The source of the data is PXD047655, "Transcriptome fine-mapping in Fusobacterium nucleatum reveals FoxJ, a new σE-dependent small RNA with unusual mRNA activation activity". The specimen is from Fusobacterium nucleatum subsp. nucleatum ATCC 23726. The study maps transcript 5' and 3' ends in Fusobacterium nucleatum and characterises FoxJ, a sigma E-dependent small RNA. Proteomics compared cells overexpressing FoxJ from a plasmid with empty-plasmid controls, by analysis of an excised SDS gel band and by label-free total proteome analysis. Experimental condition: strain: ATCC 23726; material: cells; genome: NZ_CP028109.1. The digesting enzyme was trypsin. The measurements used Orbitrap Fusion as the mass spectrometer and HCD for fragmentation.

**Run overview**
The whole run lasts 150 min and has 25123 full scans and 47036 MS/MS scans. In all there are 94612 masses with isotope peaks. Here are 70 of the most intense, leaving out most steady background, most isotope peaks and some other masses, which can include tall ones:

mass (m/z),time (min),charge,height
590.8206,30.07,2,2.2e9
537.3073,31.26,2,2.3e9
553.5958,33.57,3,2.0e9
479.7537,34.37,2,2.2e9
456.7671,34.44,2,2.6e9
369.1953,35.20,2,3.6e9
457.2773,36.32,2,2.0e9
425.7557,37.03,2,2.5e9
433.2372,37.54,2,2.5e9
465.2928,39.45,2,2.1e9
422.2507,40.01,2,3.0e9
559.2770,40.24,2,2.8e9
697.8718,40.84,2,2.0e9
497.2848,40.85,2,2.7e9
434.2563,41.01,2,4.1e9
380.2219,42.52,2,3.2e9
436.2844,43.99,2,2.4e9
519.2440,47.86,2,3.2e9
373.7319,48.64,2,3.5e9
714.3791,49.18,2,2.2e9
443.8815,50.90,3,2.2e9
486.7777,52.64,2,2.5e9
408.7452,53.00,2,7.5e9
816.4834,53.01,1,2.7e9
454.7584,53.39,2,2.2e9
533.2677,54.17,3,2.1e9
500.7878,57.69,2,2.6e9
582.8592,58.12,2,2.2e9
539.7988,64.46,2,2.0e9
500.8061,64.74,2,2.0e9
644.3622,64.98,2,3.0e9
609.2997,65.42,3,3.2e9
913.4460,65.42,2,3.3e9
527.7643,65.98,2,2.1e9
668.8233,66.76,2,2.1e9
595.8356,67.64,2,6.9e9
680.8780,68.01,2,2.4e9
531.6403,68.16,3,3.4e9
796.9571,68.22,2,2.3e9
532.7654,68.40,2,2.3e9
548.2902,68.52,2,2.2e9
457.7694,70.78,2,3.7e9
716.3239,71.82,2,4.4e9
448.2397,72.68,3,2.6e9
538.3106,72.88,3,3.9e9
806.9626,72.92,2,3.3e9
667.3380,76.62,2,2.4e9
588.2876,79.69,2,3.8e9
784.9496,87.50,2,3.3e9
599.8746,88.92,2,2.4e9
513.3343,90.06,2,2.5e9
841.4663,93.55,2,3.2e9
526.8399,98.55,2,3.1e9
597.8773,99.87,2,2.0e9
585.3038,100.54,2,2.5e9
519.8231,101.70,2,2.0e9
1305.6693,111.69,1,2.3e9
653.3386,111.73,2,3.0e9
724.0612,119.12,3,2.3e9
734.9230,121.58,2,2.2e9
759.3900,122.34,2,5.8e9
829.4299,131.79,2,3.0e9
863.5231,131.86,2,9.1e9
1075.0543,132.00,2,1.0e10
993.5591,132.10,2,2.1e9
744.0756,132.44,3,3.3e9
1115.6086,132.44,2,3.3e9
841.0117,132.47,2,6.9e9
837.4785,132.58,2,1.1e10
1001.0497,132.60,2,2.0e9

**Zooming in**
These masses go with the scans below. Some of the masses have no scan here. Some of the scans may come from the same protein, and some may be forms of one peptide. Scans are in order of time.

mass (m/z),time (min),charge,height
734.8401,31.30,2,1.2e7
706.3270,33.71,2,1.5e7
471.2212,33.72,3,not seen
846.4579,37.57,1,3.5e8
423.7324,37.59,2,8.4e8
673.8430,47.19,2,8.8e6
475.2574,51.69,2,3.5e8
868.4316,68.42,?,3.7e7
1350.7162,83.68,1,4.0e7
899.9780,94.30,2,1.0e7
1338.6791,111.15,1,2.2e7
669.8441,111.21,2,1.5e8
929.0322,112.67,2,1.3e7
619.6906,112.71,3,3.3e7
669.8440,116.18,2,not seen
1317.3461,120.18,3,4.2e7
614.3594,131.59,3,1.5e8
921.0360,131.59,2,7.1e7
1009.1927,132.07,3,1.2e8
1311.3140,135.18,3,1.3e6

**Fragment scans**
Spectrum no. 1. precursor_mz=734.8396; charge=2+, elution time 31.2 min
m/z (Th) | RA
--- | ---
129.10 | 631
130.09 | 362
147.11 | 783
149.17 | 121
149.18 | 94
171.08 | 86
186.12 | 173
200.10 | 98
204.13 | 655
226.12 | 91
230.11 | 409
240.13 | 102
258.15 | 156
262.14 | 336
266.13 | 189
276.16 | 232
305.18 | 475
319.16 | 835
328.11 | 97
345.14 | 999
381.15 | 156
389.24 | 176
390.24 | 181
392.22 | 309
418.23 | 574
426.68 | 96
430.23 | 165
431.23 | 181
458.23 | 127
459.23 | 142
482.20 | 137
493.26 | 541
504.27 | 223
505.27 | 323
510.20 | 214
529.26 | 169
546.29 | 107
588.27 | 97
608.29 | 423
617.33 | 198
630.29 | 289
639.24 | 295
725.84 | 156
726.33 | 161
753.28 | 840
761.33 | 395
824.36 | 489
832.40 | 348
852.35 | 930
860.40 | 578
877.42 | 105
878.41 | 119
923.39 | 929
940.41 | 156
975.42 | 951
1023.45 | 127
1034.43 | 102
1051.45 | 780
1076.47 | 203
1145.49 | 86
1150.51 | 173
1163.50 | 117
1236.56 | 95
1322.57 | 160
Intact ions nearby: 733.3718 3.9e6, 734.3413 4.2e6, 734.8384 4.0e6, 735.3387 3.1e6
Interpreted peaks: b(7) (852.35), b(8) (923.39), b(6) (753.28), y(3) (319.16), y(1) (147.11), b(9) (1051.45), y(1)-H2O (129.10), y(4) (418.23), a(7) (824.36), y(1)-NH3 (130.09), y(2) (262.14), b(5) (639.24), b(4) (510.20), y(6) (617.33), b(2) (266.13), b(10) (1150.51), y(5)-NH3 (529.26), prec-NH3++ (726.33), b(12) (1322.57), prec-H2O++ (725.84), b(3) (381.15), a(4) (482.20), a(9) (1023.45), y(5) (546.29), b(9)-NH3 (1034.43), internal AQ (200.10), b(7)++ (426.68)
Best candidate: AH(+57.02)DEENVAQVGDK [0.70]; (+57.02)-AHDEENVAQVGDK [0.05]; something unlisted [0.25]
These differ only in where the modification sits.
From: Small ribosomal subunit protein uS17 (rpsQ, Q8RIG4), if the peptide is right

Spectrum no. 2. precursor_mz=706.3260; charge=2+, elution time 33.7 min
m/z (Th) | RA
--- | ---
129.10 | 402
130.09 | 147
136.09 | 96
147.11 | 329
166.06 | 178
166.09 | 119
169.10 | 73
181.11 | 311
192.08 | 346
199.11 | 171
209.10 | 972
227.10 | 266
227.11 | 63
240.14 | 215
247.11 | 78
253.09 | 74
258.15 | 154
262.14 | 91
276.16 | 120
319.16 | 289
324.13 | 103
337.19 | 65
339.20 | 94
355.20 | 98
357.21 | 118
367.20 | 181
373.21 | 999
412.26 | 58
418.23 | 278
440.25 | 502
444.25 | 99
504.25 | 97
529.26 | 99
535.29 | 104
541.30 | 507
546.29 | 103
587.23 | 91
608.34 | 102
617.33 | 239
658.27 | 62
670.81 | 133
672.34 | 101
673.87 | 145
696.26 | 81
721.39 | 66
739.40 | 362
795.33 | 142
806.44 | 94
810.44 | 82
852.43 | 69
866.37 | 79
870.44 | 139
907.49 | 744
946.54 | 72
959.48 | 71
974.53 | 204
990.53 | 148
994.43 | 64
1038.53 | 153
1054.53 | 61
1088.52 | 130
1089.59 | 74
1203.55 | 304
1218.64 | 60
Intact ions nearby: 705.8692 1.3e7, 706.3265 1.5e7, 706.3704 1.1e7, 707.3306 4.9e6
Interpreted peaks: b(2) (209.10), y(1)-H2O (129.10), y(1) (147.11), a(2) (181.11), y(11) (1203.55), y(3) (319.16), y(4) (418.23), y(6) (617.33), y(1)-NH3 (130.09), b(7) (795.33), y(12)++ (670.81), y(10) (1088.52), y(5) (546.29), b(3) (324.13), y(5)-NH3 (529.26), y(2) (262.14), b(6) (696.26), b(8) (866.37), y(9) (959.48), b(9) (994.43)
Best candidate: AHDEENVAQVGDK [0.99]
From: Small ribosomal subunit protein uS17 (rpsQ, Q8RIG4)
Probably co-isolated: KEVM(+15.99)PAPTPAPEK (2+, m/z 705.87): b(2) (258.15), y(2) (276.16), b(3) (357.21), y(3) (373.21), y(4) (444.25), b(4) (504.25), y(5) (541.30), b(6) (672.34), y(7) (739.40), y(8) (810.44), b(8) (870.44), y(9) (907.49), b(10) (1038.53), y(10) (1054.53)

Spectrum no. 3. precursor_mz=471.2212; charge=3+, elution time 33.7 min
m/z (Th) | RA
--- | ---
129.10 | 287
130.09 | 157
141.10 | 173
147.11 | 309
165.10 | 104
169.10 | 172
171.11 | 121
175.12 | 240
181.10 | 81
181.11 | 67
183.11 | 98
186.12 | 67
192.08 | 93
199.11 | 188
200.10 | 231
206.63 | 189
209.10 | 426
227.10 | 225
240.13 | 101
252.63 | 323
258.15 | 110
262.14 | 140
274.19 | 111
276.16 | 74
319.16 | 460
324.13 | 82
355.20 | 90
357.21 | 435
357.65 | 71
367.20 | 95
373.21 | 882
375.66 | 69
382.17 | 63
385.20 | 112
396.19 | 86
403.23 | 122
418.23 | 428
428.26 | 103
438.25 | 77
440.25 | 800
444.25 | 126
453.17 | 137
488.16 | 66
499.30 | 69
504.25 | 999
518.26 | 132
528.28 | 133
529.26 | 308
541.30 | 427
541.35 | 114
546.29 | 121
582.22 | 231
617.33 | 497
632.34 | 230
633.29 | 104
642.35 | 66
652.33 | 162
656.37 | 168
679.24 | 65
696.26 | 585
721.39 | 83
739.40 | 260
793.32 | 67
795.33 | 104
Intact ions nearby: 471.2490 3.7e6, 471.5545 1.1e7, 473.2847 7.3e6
The same neutral mass as scan 2, in a different charge state and at about the same time. Shared peaks include that scan's b(6), b(7), y(1), y(2), y(3), y(4), y(5) and y(6).
Interpreted peaks: b(6) (696.26), y(6) (617.33), y(3) (319.16), y(4) (418.23), b(2) (209.10), y(1) (147.11), y(5)-NH3 (529.26), y(1)-H2O (129.10), b(5) (582.22), y(1)-NH3 (130.09), y(2) (262.14), b(4) (453.17), y(5)-H2O (528.28), y(5) (546.29), b(7) (795.33), b(3) (324.13), a(2) (181.11), internal DEEN (488.16), b(6)-NH3 (679.24)
Best candidate: AHDEENVAQVGDK [0.99]
From: Small ribosomal subunit protein uS17 (rpsQ, Q8RIG4)
Probably co-isolated: KEVM(+15.99)PAPTPAPEK (3+, m/z 470.91): b(2) (258.15), y(2) (276.16), b(3) (357.21), y(3) (373.21), y(4) (444.25), b(4) (504.25), y(5) (541.30), y(6) (642.35), y(7) (739.40)

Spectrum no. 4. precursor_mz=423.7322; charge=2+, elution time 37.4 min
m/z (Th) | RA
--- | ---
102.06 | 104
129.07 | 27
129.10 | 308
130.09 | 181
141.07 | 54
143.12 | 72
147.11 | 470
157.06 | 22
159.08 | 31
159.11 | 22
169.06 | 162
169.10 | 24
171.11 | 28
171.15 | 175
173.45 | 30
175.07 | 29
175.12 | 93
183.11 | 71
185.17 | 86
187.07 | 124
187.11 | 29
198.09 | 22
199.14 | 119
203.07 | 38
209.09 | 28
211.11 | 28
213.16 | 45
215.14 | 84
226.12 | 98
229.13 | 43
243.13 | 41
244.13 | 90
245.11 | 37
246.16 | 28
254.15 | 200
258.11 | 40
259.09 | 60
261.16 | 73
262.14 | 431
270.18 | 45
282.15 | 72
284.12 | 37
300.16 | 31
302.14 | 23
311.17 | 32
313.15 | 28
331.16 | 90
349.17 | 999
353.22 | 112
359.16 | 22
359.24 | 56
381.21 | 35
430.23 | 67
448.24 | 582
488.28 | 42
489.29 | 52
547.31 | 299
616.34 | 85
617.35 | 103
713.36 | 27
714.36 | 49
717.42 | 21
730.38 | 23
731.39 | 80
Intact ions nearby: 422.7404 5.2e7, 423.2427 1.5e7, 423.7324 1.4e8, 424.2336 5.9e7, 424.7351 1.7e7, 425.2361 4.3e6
Interpreted peaks: y(3) (349.17), y(4) (448.24), y(1) (147.11), y(2) (262.14), y(1)-H2O (129.10), y(5) (547.31), y(1)-NH3 (130.09), internal VV-CO (171.15), b(2)-H2O (169.06), b(2) (187.07), internal VV (199.14), a(1) (102.06), y(2)-H2O (244.13), y(3)-H2O (331.16), internal IV-CO (185.17), b(3)-H2O (282.15), internal GI-CO (143.12), y(4)-H2O (430.23), internal GIV (270.18), internal IV (213.16), internal SD (203.07), internal VSD-H2O (284.12), y(2)-NH3 (245.11), b(4)-H2O (381.21), a(2) (159.08), b(3) (300.16), internal VS (187.11), internal SD-CO (175.07), internal GI (171.11), internal VS-H2O (169.10), internal VSD (302.14), internal VS-CO (159.11), y(7) (717.42)
Best candidate: EGIVVSDK [0.99]
From: Small ribosomal subunit protein uS17 (rpsQ, Q8RIG4)
Probably co-isolated: LNGAEIAR (2+, m/z 422.24): y(1) (175.12), y(2) (246.16), y(3) (359.24), y(4) (488.28), y(6) (616.34), y(7) (730.38)

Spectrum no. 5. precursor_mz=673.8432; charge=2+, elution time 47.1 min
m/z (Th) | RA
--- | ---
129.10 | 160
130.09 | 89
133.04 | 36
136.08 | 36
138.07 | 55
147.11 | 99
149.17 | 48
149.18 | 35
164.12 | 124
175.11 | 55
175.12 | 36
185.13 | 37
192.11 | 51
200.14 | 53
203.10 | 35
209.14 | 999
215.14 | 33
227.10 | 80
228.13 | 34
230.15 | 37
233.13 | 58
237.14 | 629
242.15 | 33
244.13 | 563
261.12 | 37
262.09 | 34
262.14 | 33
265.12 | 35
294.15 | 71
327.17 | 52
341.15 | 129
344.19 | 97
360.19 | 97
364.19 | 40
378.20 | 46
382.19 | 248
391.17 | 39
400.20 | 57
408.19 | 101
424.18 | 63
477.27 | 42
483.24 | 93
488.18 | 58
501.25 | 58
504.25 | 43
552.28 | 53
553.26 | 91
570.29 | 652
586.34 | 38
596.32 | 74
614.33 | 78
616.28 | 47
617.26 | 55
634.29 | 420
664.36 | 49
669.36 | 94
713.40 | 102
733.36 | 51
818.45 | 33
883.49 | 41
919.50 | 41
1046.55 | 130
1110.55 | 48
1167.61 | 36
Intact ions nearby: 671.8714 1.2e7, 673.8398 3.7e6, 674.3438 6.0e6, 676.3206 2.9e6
Interpreted peaks: a(2) (209.14), y(5)-CH4SO (570.29), b(2) (237.14), y(5) (634.29), b(3)-H2O (382.19), y(1)-H2O (129.10), y(9)-CH4SO (1046.55), internal PEN (341.15), b(6) (713.40), y(3) (408.19), y(1) (147.11), y(3)-CH4SO (344.19), internal YTI-H2O (360.19), y(6)-CH4SO (669.36), b(4)-H2O (483.24), y(1)-NH3 (130.09), internal PE (227.10), b(5) (614.33), b(5)-H2O (596.32), y(2) (294.15), b(4) (501.25), internal PENM(+15.99) (488.18), b(3) (400.20), y(5)-NH3 (617.26), y(6) (733.36), y(9) (1110.55), y(5)-H2O (616.28), internal YTI (378.20), internal VYTI (477.27), y(8)-CH4SO (883.49), internal VYT (364.19), y(3)-NH3 (391.17), a(5) (586.34), y(2)-CH4SO (230.15), immonium Y (136.08), internal YT (265.12), internal NM(+15.99) (262.09), internal TI (215.14)
Best candidate: HVYTIVPENM(+15.99)K [0.99]
From: Cell division protein SepF (HMPREF0397_0207, D5RAH2)

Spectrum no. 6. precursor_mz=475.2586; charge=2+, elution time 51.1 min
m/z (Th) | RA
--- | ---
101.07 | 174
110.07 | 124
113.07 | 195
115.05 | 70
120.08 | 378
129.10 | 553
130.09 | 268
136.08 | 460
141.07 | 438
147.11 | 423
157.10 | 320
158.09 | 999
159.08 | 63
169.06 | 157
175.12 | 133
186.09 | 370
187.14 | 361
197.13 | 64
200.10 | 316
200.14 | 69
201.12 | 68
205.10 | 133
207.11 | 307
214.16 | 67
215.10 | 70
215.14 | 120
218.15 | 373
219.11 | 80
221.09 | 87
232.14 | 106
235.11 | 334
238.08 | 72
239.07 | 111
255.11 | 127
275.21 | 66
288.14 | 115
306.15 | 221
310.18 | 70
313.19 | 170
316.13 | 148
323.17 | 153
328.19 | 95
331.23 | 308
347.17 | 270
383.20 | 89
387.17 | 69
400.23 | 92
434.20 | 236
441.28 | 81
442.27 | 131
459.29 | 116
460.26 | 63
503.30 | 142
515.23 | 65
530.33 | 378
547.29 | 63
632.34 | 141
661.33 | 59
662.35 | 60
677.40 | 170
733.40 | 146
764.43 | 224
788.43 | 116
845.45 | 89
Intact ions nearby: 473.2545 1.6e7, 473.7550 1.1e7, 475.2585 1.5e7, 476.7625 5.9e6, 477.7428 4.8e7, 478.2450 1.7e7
Interpreted peaks: a(2) (158.09), y(1)-H2O (129.10), y(1) (147.11), immonium F (120.08), y(5) (530.33), y(2) (218.15), b(2) (186.09), y(3) (331.23), internal FAQ (347.17), y(1)-NH3 (130.09), internal SFAQ (434.20), y(7) (764.43), internal ASF (306.15), immonium Q (101.07), internal AQI (313.19), y(6) (677.40), b(2)-NH3 (169.06), y(4)-NH3 (442.27), b(3)-H2O (255.11), y(4) (459.29), internal ASF-H2O (288.14), y(4)-H2O (441.28), y(2)-H2O (200.14), y(2)-NH3 (201.12), internal FAQI (460.26)
Best candidate: NASFAQIAK [0.99]
From: Cell division protein SepF (HMPREF0397_0207, D5RAH2)

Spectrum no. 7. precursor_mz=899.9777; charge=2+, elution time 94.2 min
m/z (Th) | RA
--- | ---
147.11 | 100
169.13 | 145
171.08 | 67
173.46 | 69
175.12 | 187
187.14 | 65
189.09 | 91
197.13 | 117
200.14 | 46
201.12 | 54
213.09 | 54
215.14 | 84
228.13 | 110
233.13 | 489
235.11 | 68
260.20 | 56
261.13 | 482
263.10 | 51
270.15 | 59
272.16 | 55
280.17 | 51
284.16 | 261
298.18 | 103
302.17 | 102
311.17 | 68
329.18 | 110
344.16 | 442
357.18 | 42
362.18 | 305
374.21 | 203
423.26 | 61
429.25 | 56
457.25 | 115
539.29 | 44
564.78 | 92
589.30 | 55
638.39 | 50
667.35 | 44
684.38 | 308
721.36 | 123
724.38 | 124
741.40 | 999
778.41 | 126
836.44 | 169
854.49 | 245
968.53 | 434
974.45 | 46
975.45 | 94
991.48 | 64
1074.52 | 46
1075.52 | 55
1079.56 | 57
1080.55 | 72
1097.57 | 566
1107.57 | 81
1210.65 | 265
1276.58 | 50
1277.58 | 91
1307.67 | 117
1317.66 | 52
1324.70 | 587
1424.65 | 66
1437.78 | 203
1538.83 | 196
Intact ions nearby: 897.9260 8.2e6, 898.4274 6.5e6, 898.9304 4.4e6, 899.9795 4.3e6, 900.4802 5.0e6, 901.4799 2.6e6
Interpreted peaks: y(7) (741.40), y(12) (1324.70), y(10) (1097.57), a(2) (233.13), b(2) (261.13), b(3)-H2O (344.16), y(9) (968.53), y(6) (684.38), b(3) (362.18), y(11) (1210.65), y(8) (854.49), y(13) (1437.78), y(3) (374.21), y(14) (1538.83), y(1) (175.12), y(7)-NH3 (724.38), y(12)-NH3 (1307.67), b(2)-CH4SO (197.13), b(4)-H2O (457.25), internal IN (228.13), internal TIN (329.18), b(3)-CH4SO (298.18), internal IT (215.14), y(10)-NH3 (1080.55), internal PNV (311.17), internal IT-CO (187.14), y(10)-H2O (1079.56), b(5) (589.30), b(6)-CH4SO (638.39), internal IN-CO (200.14), y(6)-NH3 (667.35), internal NLE (357.18)
Best candidate: M(+15.99)ITINLENIGPNVAQR [0.99]
From: Cell division protein SepF (HMPREF0397_0207, D5RAH2)

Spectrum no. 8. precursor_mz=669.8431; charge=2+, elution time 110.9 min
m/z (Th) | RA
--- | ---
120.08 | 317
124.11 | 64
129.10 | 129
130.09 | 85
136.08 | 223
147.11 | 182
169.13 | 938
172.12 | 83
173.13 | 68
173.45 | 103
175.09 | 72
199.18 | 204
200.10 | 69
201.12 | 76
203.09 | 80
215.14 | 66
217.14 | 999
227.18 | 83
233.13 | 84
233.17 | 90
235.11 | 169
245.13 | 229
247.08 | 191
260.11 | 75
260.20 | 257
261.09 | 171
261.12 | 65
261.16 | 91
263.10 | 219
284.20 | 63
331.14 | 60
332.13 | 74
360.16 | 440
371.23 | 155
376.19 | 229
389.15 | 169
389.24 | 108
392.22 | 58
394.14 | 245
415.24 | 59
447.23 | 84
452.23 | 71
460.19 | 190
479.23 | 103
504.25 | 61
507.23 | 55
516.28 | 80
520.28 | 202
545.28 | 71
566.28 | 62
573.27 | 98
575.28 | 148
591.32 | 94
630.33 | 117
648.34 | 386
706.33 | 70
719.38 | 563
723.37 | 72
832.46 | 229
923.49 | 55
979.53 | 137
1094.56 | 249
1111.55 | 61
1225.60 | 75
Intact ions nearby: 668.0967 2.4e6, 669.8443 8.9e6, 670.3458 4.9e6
Interpreted peaks: a(2) (217.14), y(7) (719.38), b(3) (360.16), y(6) (648.34), immonium F (120.08), y(2) (260.20), y(10) (1094.56), internal MDF (394.14), y(8) (832.46), internal DFL (376.19), b(2) (245.13), internal DF (263.10), y(4) (520.28), internal MD (247.08), y(1) (147.11), internal ME (261.09), internal DF-CO (235.11), internal GAME (389.15), y(3)-H2O (371.23), y(9) (979.53), y(1)-H2O (129.10), y(6)-H2O (630.33), y(3) (389.24), a(4) (479.23), y(5) (591.32), internal FL (261.16), internal FL-CO (233.17), y(1)-NH3 (130.09), internal DFLA (447.23), internal AM (203.09), internal GAM (260.11), y(11) (1225.60), internal AME (332.13), internal AM-CO (175.09), internal AGA (200.10), internal AGAM (331.14), b(4) (507.23)
Best candidate: IMDFLAGAMEIK [0.99]
From: Cell division protein SepF (HMPREF0397_0207, D5RAH2)

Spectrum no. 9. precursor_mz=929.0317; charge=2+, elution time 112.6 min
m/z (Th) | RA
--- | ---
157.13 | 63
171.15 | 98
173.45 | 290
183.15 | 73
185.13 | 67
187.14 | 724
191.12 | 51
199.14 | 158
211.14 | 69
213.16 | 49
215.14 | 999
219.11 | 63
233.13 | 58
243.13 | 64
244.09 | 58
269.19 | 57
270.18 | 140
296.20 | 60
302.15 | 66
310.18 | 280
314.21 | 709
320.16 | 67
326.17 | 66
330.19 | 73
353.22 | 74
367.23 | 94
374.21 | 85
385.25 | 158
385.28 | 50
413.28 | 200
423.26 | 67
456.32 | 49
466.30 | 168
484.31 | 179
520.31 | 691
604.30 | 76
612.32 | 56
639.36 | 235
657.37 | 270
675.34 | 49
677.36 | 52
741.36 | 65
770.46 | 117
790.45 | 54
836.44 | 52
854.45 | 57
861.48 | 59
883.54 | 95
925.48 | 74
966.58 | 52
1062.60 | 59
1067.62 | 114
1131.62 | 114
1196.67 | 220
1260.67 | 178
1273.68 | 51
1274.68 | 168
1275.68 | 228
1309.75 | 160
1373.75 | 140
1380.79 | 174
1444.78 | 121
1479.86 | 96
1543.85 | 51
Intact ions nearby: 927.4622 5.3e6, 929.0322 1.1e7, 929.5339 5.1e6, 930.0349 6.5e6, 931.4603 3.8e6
Interpreted peaks: b(2) (215.14), a(2) (187.14), b(3) (314.21), y(4) (520.31), y(2) (310.18), y(5) (657.37), y(10)-CH4SO (1196.67), b(4) (413.28), b(5) (484.31), y(10) (1260.67), y(12)-CH4SO (1380.79), b(5)-H2O (466.30), y(11)-CH4SO (1309.75), internal VV (199.14), y(11) (1373.75), internal VVA (270.18), y(12) (1444.78), y(6) (770.46), y(9)-CH4SO (1067.62), y(9) (1131.62), internal VV-CO (171.15), y(13)-CH4SO (1479.86), y(7) (883.54), internal M(+15.99)IL (374.21), internal PI-CO (183.15), internal PI (211.14), y(3) (423.26), internal AI (185.13), internal IE (243.13), internal AI-CO (157.13), b(3)-H2O (296.20), y(8)-CH4SO (966.58), y(13) (1543.85), a(4) (385.28), a(5) (456.32), internal IV (213.16)
Best candidate: TIVVAIETM(+15.99)ILHPIYK [0.99]
From: Small ribosomal subunit protein uS17 (rpsQ, Q8RIG4)

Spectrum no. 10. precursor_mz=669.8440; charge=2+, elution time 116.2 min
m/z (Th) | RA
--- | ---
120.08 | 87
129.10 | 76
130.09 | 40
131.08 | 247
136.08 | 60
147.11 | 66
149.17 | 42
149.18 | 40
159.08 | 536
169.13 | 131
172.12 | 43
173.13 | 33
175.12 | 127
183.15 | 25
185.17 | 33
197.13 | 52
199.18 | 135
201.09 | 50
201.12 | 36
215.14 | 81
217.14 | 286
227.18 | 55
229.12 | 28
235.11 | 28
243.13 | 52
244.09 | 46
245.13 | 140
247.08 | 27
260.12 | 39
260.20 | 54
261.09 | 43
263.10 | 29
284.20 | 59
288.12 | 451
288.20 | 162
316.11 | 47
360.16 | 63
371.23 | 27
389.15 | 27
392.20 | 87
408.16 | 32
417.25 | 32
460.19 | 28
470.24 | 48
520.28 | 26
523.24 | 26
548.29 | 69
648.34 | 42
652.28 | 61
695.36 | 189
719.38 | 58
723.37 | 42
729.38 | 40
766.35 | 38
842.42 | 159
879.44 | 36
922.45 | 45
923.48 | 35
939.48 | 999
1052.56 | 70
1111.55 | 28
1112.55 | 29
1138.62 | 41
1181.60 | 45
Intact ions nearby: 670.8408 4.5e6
The same precursor as scan 8, but 5 min later. Shared peaks include scan 8's b(2), b(3), y(1), y(2), y(4), y(6) and y(7).
Interpreted peaks: a(2) (217.14), b(2) (245.13), immonium F (120.08), y(1)-H2O (129.10), y(1) (147.11), b(3) (360.16), y(7) (719.38), y(2) (260.20), y(6) (648.34), y(1)-NH3 (130.09), y(3)-H2O (371.23), y(4) (520.28)
Best candidate: IMDFLAGAMEIK [0.99]
From: Cell division protein SepF (HMPREF0397_0207, D5RAH2)
Probably co-isolated: SAELPFFMEIR (2+, m/z 670.34): b(2) (159.08), y(1) (175.12), b(3) (288.12), y(2) (288.20), y(3) (417.25), y(4) (548.29), y(5) (695.36), y(6) (842.42), y(7) (939.48), y(8) (1052.56), y(9) (1181.60)

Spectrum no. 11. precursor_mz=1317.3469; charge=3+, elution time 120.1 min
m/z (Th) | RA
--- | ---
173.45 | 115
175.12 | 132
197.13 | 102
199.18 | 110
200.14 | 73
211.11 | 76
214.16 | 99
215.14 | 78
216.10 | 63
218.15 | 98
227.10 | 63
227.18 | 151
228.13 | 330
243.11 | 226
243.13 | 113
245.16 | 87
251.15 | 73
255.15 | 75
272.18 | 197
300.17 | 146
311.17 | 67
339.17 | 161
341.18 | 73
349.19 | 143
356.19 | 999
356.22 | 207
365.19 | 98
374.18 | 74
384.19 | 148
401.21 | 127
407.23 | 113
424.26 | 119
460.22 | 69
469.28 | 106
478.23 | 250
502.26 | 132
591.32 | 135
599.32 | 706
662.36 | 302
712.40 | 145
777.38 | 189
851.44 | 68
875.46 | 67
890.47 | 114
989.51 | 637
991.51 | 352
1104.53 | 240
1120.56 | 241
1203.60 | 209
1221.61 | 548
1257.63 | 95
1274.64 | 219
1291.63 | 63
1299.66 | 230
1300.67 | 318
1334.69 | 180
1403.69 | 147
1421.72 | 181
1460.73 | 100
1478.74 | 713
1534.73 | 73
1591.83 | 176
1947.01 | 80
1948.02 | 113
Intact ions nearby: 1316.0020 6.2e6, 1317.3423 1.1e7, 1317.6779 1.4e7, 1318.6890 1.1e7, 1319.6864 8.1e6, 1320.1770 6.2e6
Interpreted peaks: -
Best candidate: no confident match

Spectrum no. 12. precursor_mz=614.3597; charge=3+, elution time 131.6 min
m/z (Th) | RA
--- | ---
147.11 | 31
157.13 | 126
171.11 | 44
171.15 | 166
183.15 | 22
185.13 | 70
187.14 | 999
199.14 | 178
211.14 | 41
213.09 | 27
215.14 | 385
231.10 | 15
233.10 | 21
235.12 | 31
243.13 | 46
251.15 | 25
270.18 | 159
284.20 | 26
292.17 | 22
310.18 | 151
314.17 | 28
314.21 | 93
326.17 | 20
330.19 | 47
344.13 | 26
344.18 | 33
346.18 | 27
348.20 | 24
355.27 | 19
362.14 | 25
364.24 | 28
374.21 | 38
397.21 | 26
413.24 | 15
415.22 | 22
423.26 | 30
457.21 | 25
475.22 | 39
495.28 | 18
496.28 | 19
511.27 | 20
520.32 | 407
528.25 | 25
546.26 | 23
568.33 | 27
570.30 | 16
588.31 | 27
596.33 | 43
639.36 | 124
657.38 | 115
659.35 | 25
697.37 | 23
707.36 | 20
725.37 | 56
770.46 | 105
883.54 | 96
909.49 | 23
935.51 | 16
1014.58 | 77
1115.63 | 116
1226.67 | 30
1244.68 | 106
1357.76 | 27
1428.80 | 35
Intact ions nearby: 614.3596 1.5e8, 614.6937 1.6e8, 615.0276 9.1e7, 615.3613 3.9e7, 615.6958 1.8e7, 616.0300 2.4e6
Relative to scan 9, the neutral mass is about 15.99 Da lighter. The peaks in common include that scan's b(2), b(3), y(2), y(3), y(4), y(5), y(6) and y(7). Moved by the same mass: scan 9's y(9) to 1115.63, y(10) to 1244.68, y(11) to 1357.76, y(12) to 1428.80.
Interpreted peaks: a(2) (187.14), y(4) (520.32), b(2) (215.14), internal VV (199.14), internal VV-CO (171.15), internal VVA (270.18), y(2) (310.18), internal AI-CO (157.13), y(9) (1115.63), y(5) (657.38), y(10) (1244.68), y(6) (770.46), y(7) (883.54), b(3) (314.21), y(8) (1014.58), internal AI (185.13), internal IE (243.13), internal VA (171.11), internal PI (211.14), internal IETM (475.22), internal PIY (374.21), y(12) (1428.80), internal IET (344.18), y(1) (147.11), internal HP (235.12), y(10)-H2O (1226.67), y(3) (423.26), internal ILH (364.24), internal AIE (314.17), internal TMI (346.18), y(11) (1357.76), internal ET-H2O (213.09), internal ETM-H2O (344.13), internal VAI (284.20), internal ETM (362.14), internal LH (251.15), internal LHP (348.20), y(2)-H2O (292.17), internal AIET (415.22), internal PI-CO (183.15), internal TM (233.10), internal HPIY (511.27), internal IET-H2O (326.17), internal MILH (495.28), internal VAIE (413.24), internal ET (231.10)
Best candidate: TIVVAIETMILHPIYK [0.99]
From: Small ribosomal subunit protein uS17 (rpsQ, Q8RIG4)

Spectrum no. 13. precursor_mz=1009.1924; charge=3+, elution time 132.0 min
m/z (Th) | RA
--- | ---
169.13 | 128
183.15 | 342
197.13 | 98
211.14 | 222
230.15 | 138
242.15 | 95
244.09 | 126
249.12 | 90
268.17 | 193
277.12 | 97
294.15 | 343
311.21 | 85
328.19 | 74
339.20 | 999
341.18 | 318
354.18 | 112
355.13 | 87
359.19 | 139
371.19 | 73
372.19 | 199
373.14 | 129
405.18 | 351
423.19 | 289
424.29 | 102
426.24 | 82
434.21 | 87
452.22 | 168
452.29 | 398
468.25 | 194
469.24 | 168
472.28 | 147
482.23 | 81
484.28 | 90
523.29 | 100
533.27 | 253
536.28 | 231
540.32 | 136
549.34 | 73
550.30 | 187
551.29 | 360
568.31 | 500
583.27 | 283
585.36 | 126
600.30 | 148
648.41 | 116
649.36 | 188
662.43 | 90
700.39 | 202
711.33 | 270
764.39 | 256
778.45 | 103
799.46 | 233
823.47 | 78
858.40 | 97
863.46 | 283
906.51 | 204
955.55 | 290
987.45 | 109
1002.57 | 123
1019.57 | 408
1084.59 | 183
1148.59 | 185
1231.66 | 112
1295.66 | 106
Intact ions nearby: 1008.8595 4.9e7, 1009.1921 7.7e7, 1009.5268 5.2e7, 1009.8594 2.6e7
Interpreted peaks: -
Best candidate: no peptide assigned
Several fragments fit a peptide of similar m/z: LGSNPVPIQIPIGAEDQFEGVVDLIEM(+15.99)K (3+, m/z 1008.86): y(2) (294.15), b(4) (372.19), y(3) (423.19), y(4) (536.28), b(6) (568.31), y(5) (649.36), y(6) (764.39), b(8) (778.45), y(7) (863.46), b(9) (906.51), y(10) (1148.59), y(11) (1295.66)

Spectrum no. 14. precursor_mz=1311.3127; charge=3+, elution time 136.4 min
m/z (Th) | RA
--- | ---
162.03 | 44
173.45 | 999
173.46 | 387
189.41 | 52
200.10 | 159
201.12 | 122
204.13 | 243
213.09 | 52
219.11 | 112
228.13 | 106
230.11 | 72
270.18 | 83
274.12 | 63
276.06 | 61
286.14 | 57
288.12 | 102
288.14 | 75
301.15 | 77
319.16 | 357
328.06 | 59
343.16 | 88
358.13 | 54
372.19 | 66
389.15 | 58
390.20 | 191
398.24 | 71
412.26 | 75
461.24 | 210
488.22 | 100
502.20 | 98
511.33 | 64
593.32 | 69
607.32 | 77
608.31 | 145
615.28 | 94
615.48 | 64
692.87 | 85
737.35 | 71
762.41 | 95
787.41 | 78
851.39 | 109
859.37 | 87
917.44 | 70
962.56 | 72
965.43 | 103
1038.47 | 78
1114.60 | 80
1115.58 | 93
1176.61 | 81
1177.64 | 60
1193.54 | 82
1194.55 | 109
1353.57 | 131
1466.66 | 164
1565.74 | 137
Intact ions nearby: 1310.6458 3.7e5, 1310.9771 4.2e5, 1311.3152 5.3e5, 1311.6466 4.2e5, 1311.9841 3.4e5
Interpreted peaks: -
Best candidate: unknown

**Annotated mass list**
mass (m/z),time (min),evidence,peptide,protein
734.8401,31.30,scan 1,AH(+57.02)DEENVAQVGDK (uncertain),"rpsQ, if the peptide is right"
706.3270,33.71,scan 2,AHDEENVAQVGDK,rpsQ
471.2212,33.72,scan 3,AHDEENVAQVGDK,rpsQ
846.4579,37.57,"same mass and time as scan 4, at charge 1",EGIVVSDK,rpsQ
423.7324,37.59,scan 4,EGIVVSDK,rpsQ
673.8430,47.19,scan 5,HVYTIVPENM(+15.99)K,Cell division protein SepF (D5RAH2)
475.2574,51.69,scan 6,NASFAQIAK,Cell division protein SepF (D5RAH2)
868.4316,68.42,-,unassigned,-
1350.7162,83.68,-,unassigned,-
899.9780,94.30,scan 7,M(+15.99)ITINLENIGPNVAQR,Cell division protein SepF (D5RAH2)
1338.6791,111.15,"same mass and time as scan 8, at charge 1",IMDFLAGAMEIK,Cell division protein SepF (D5RAH2)
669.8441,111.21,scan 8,IMDFLAGAMEIK,Cell division protein SepF (D5RAH2)
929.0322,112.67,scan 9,TIVVAIETM(+15.99)ILHPIYK,rpsQ
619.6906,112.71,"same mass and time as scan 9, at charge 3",TIVVAIETM(+15.99)ILHPIYK,rpsQ
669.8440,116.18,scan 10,IMDFLAGAMEIK,Cell division protein SepF (D5RAH2)
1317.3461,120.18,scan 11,unassigned,-
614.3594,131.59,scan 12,TIVVAIETMILHPIYK,rpsQ
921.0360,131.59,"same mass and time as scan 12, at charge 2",TIVVAIETMILHPIYK,rpsQ
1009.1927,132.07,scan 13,unassigned,-
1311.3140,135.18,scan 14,unassigned,-

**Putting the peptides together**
- Scans 2, 3, 4, 9 and 12: 3 peptides of Small ribosomal subunit protein uS17 (rpsQ, Q8RIG4). These scans cover residues 9-16, 20-35 and 46-58 of its 83 residues. Scan 1 may belong here too.
- Scans 5, 6, 7, 8 and 10: 4 peptides of Cell division protein SepF (HMPREF0397_0207, D5RAH2). These scans cover residues 78-125 of its 150 residues.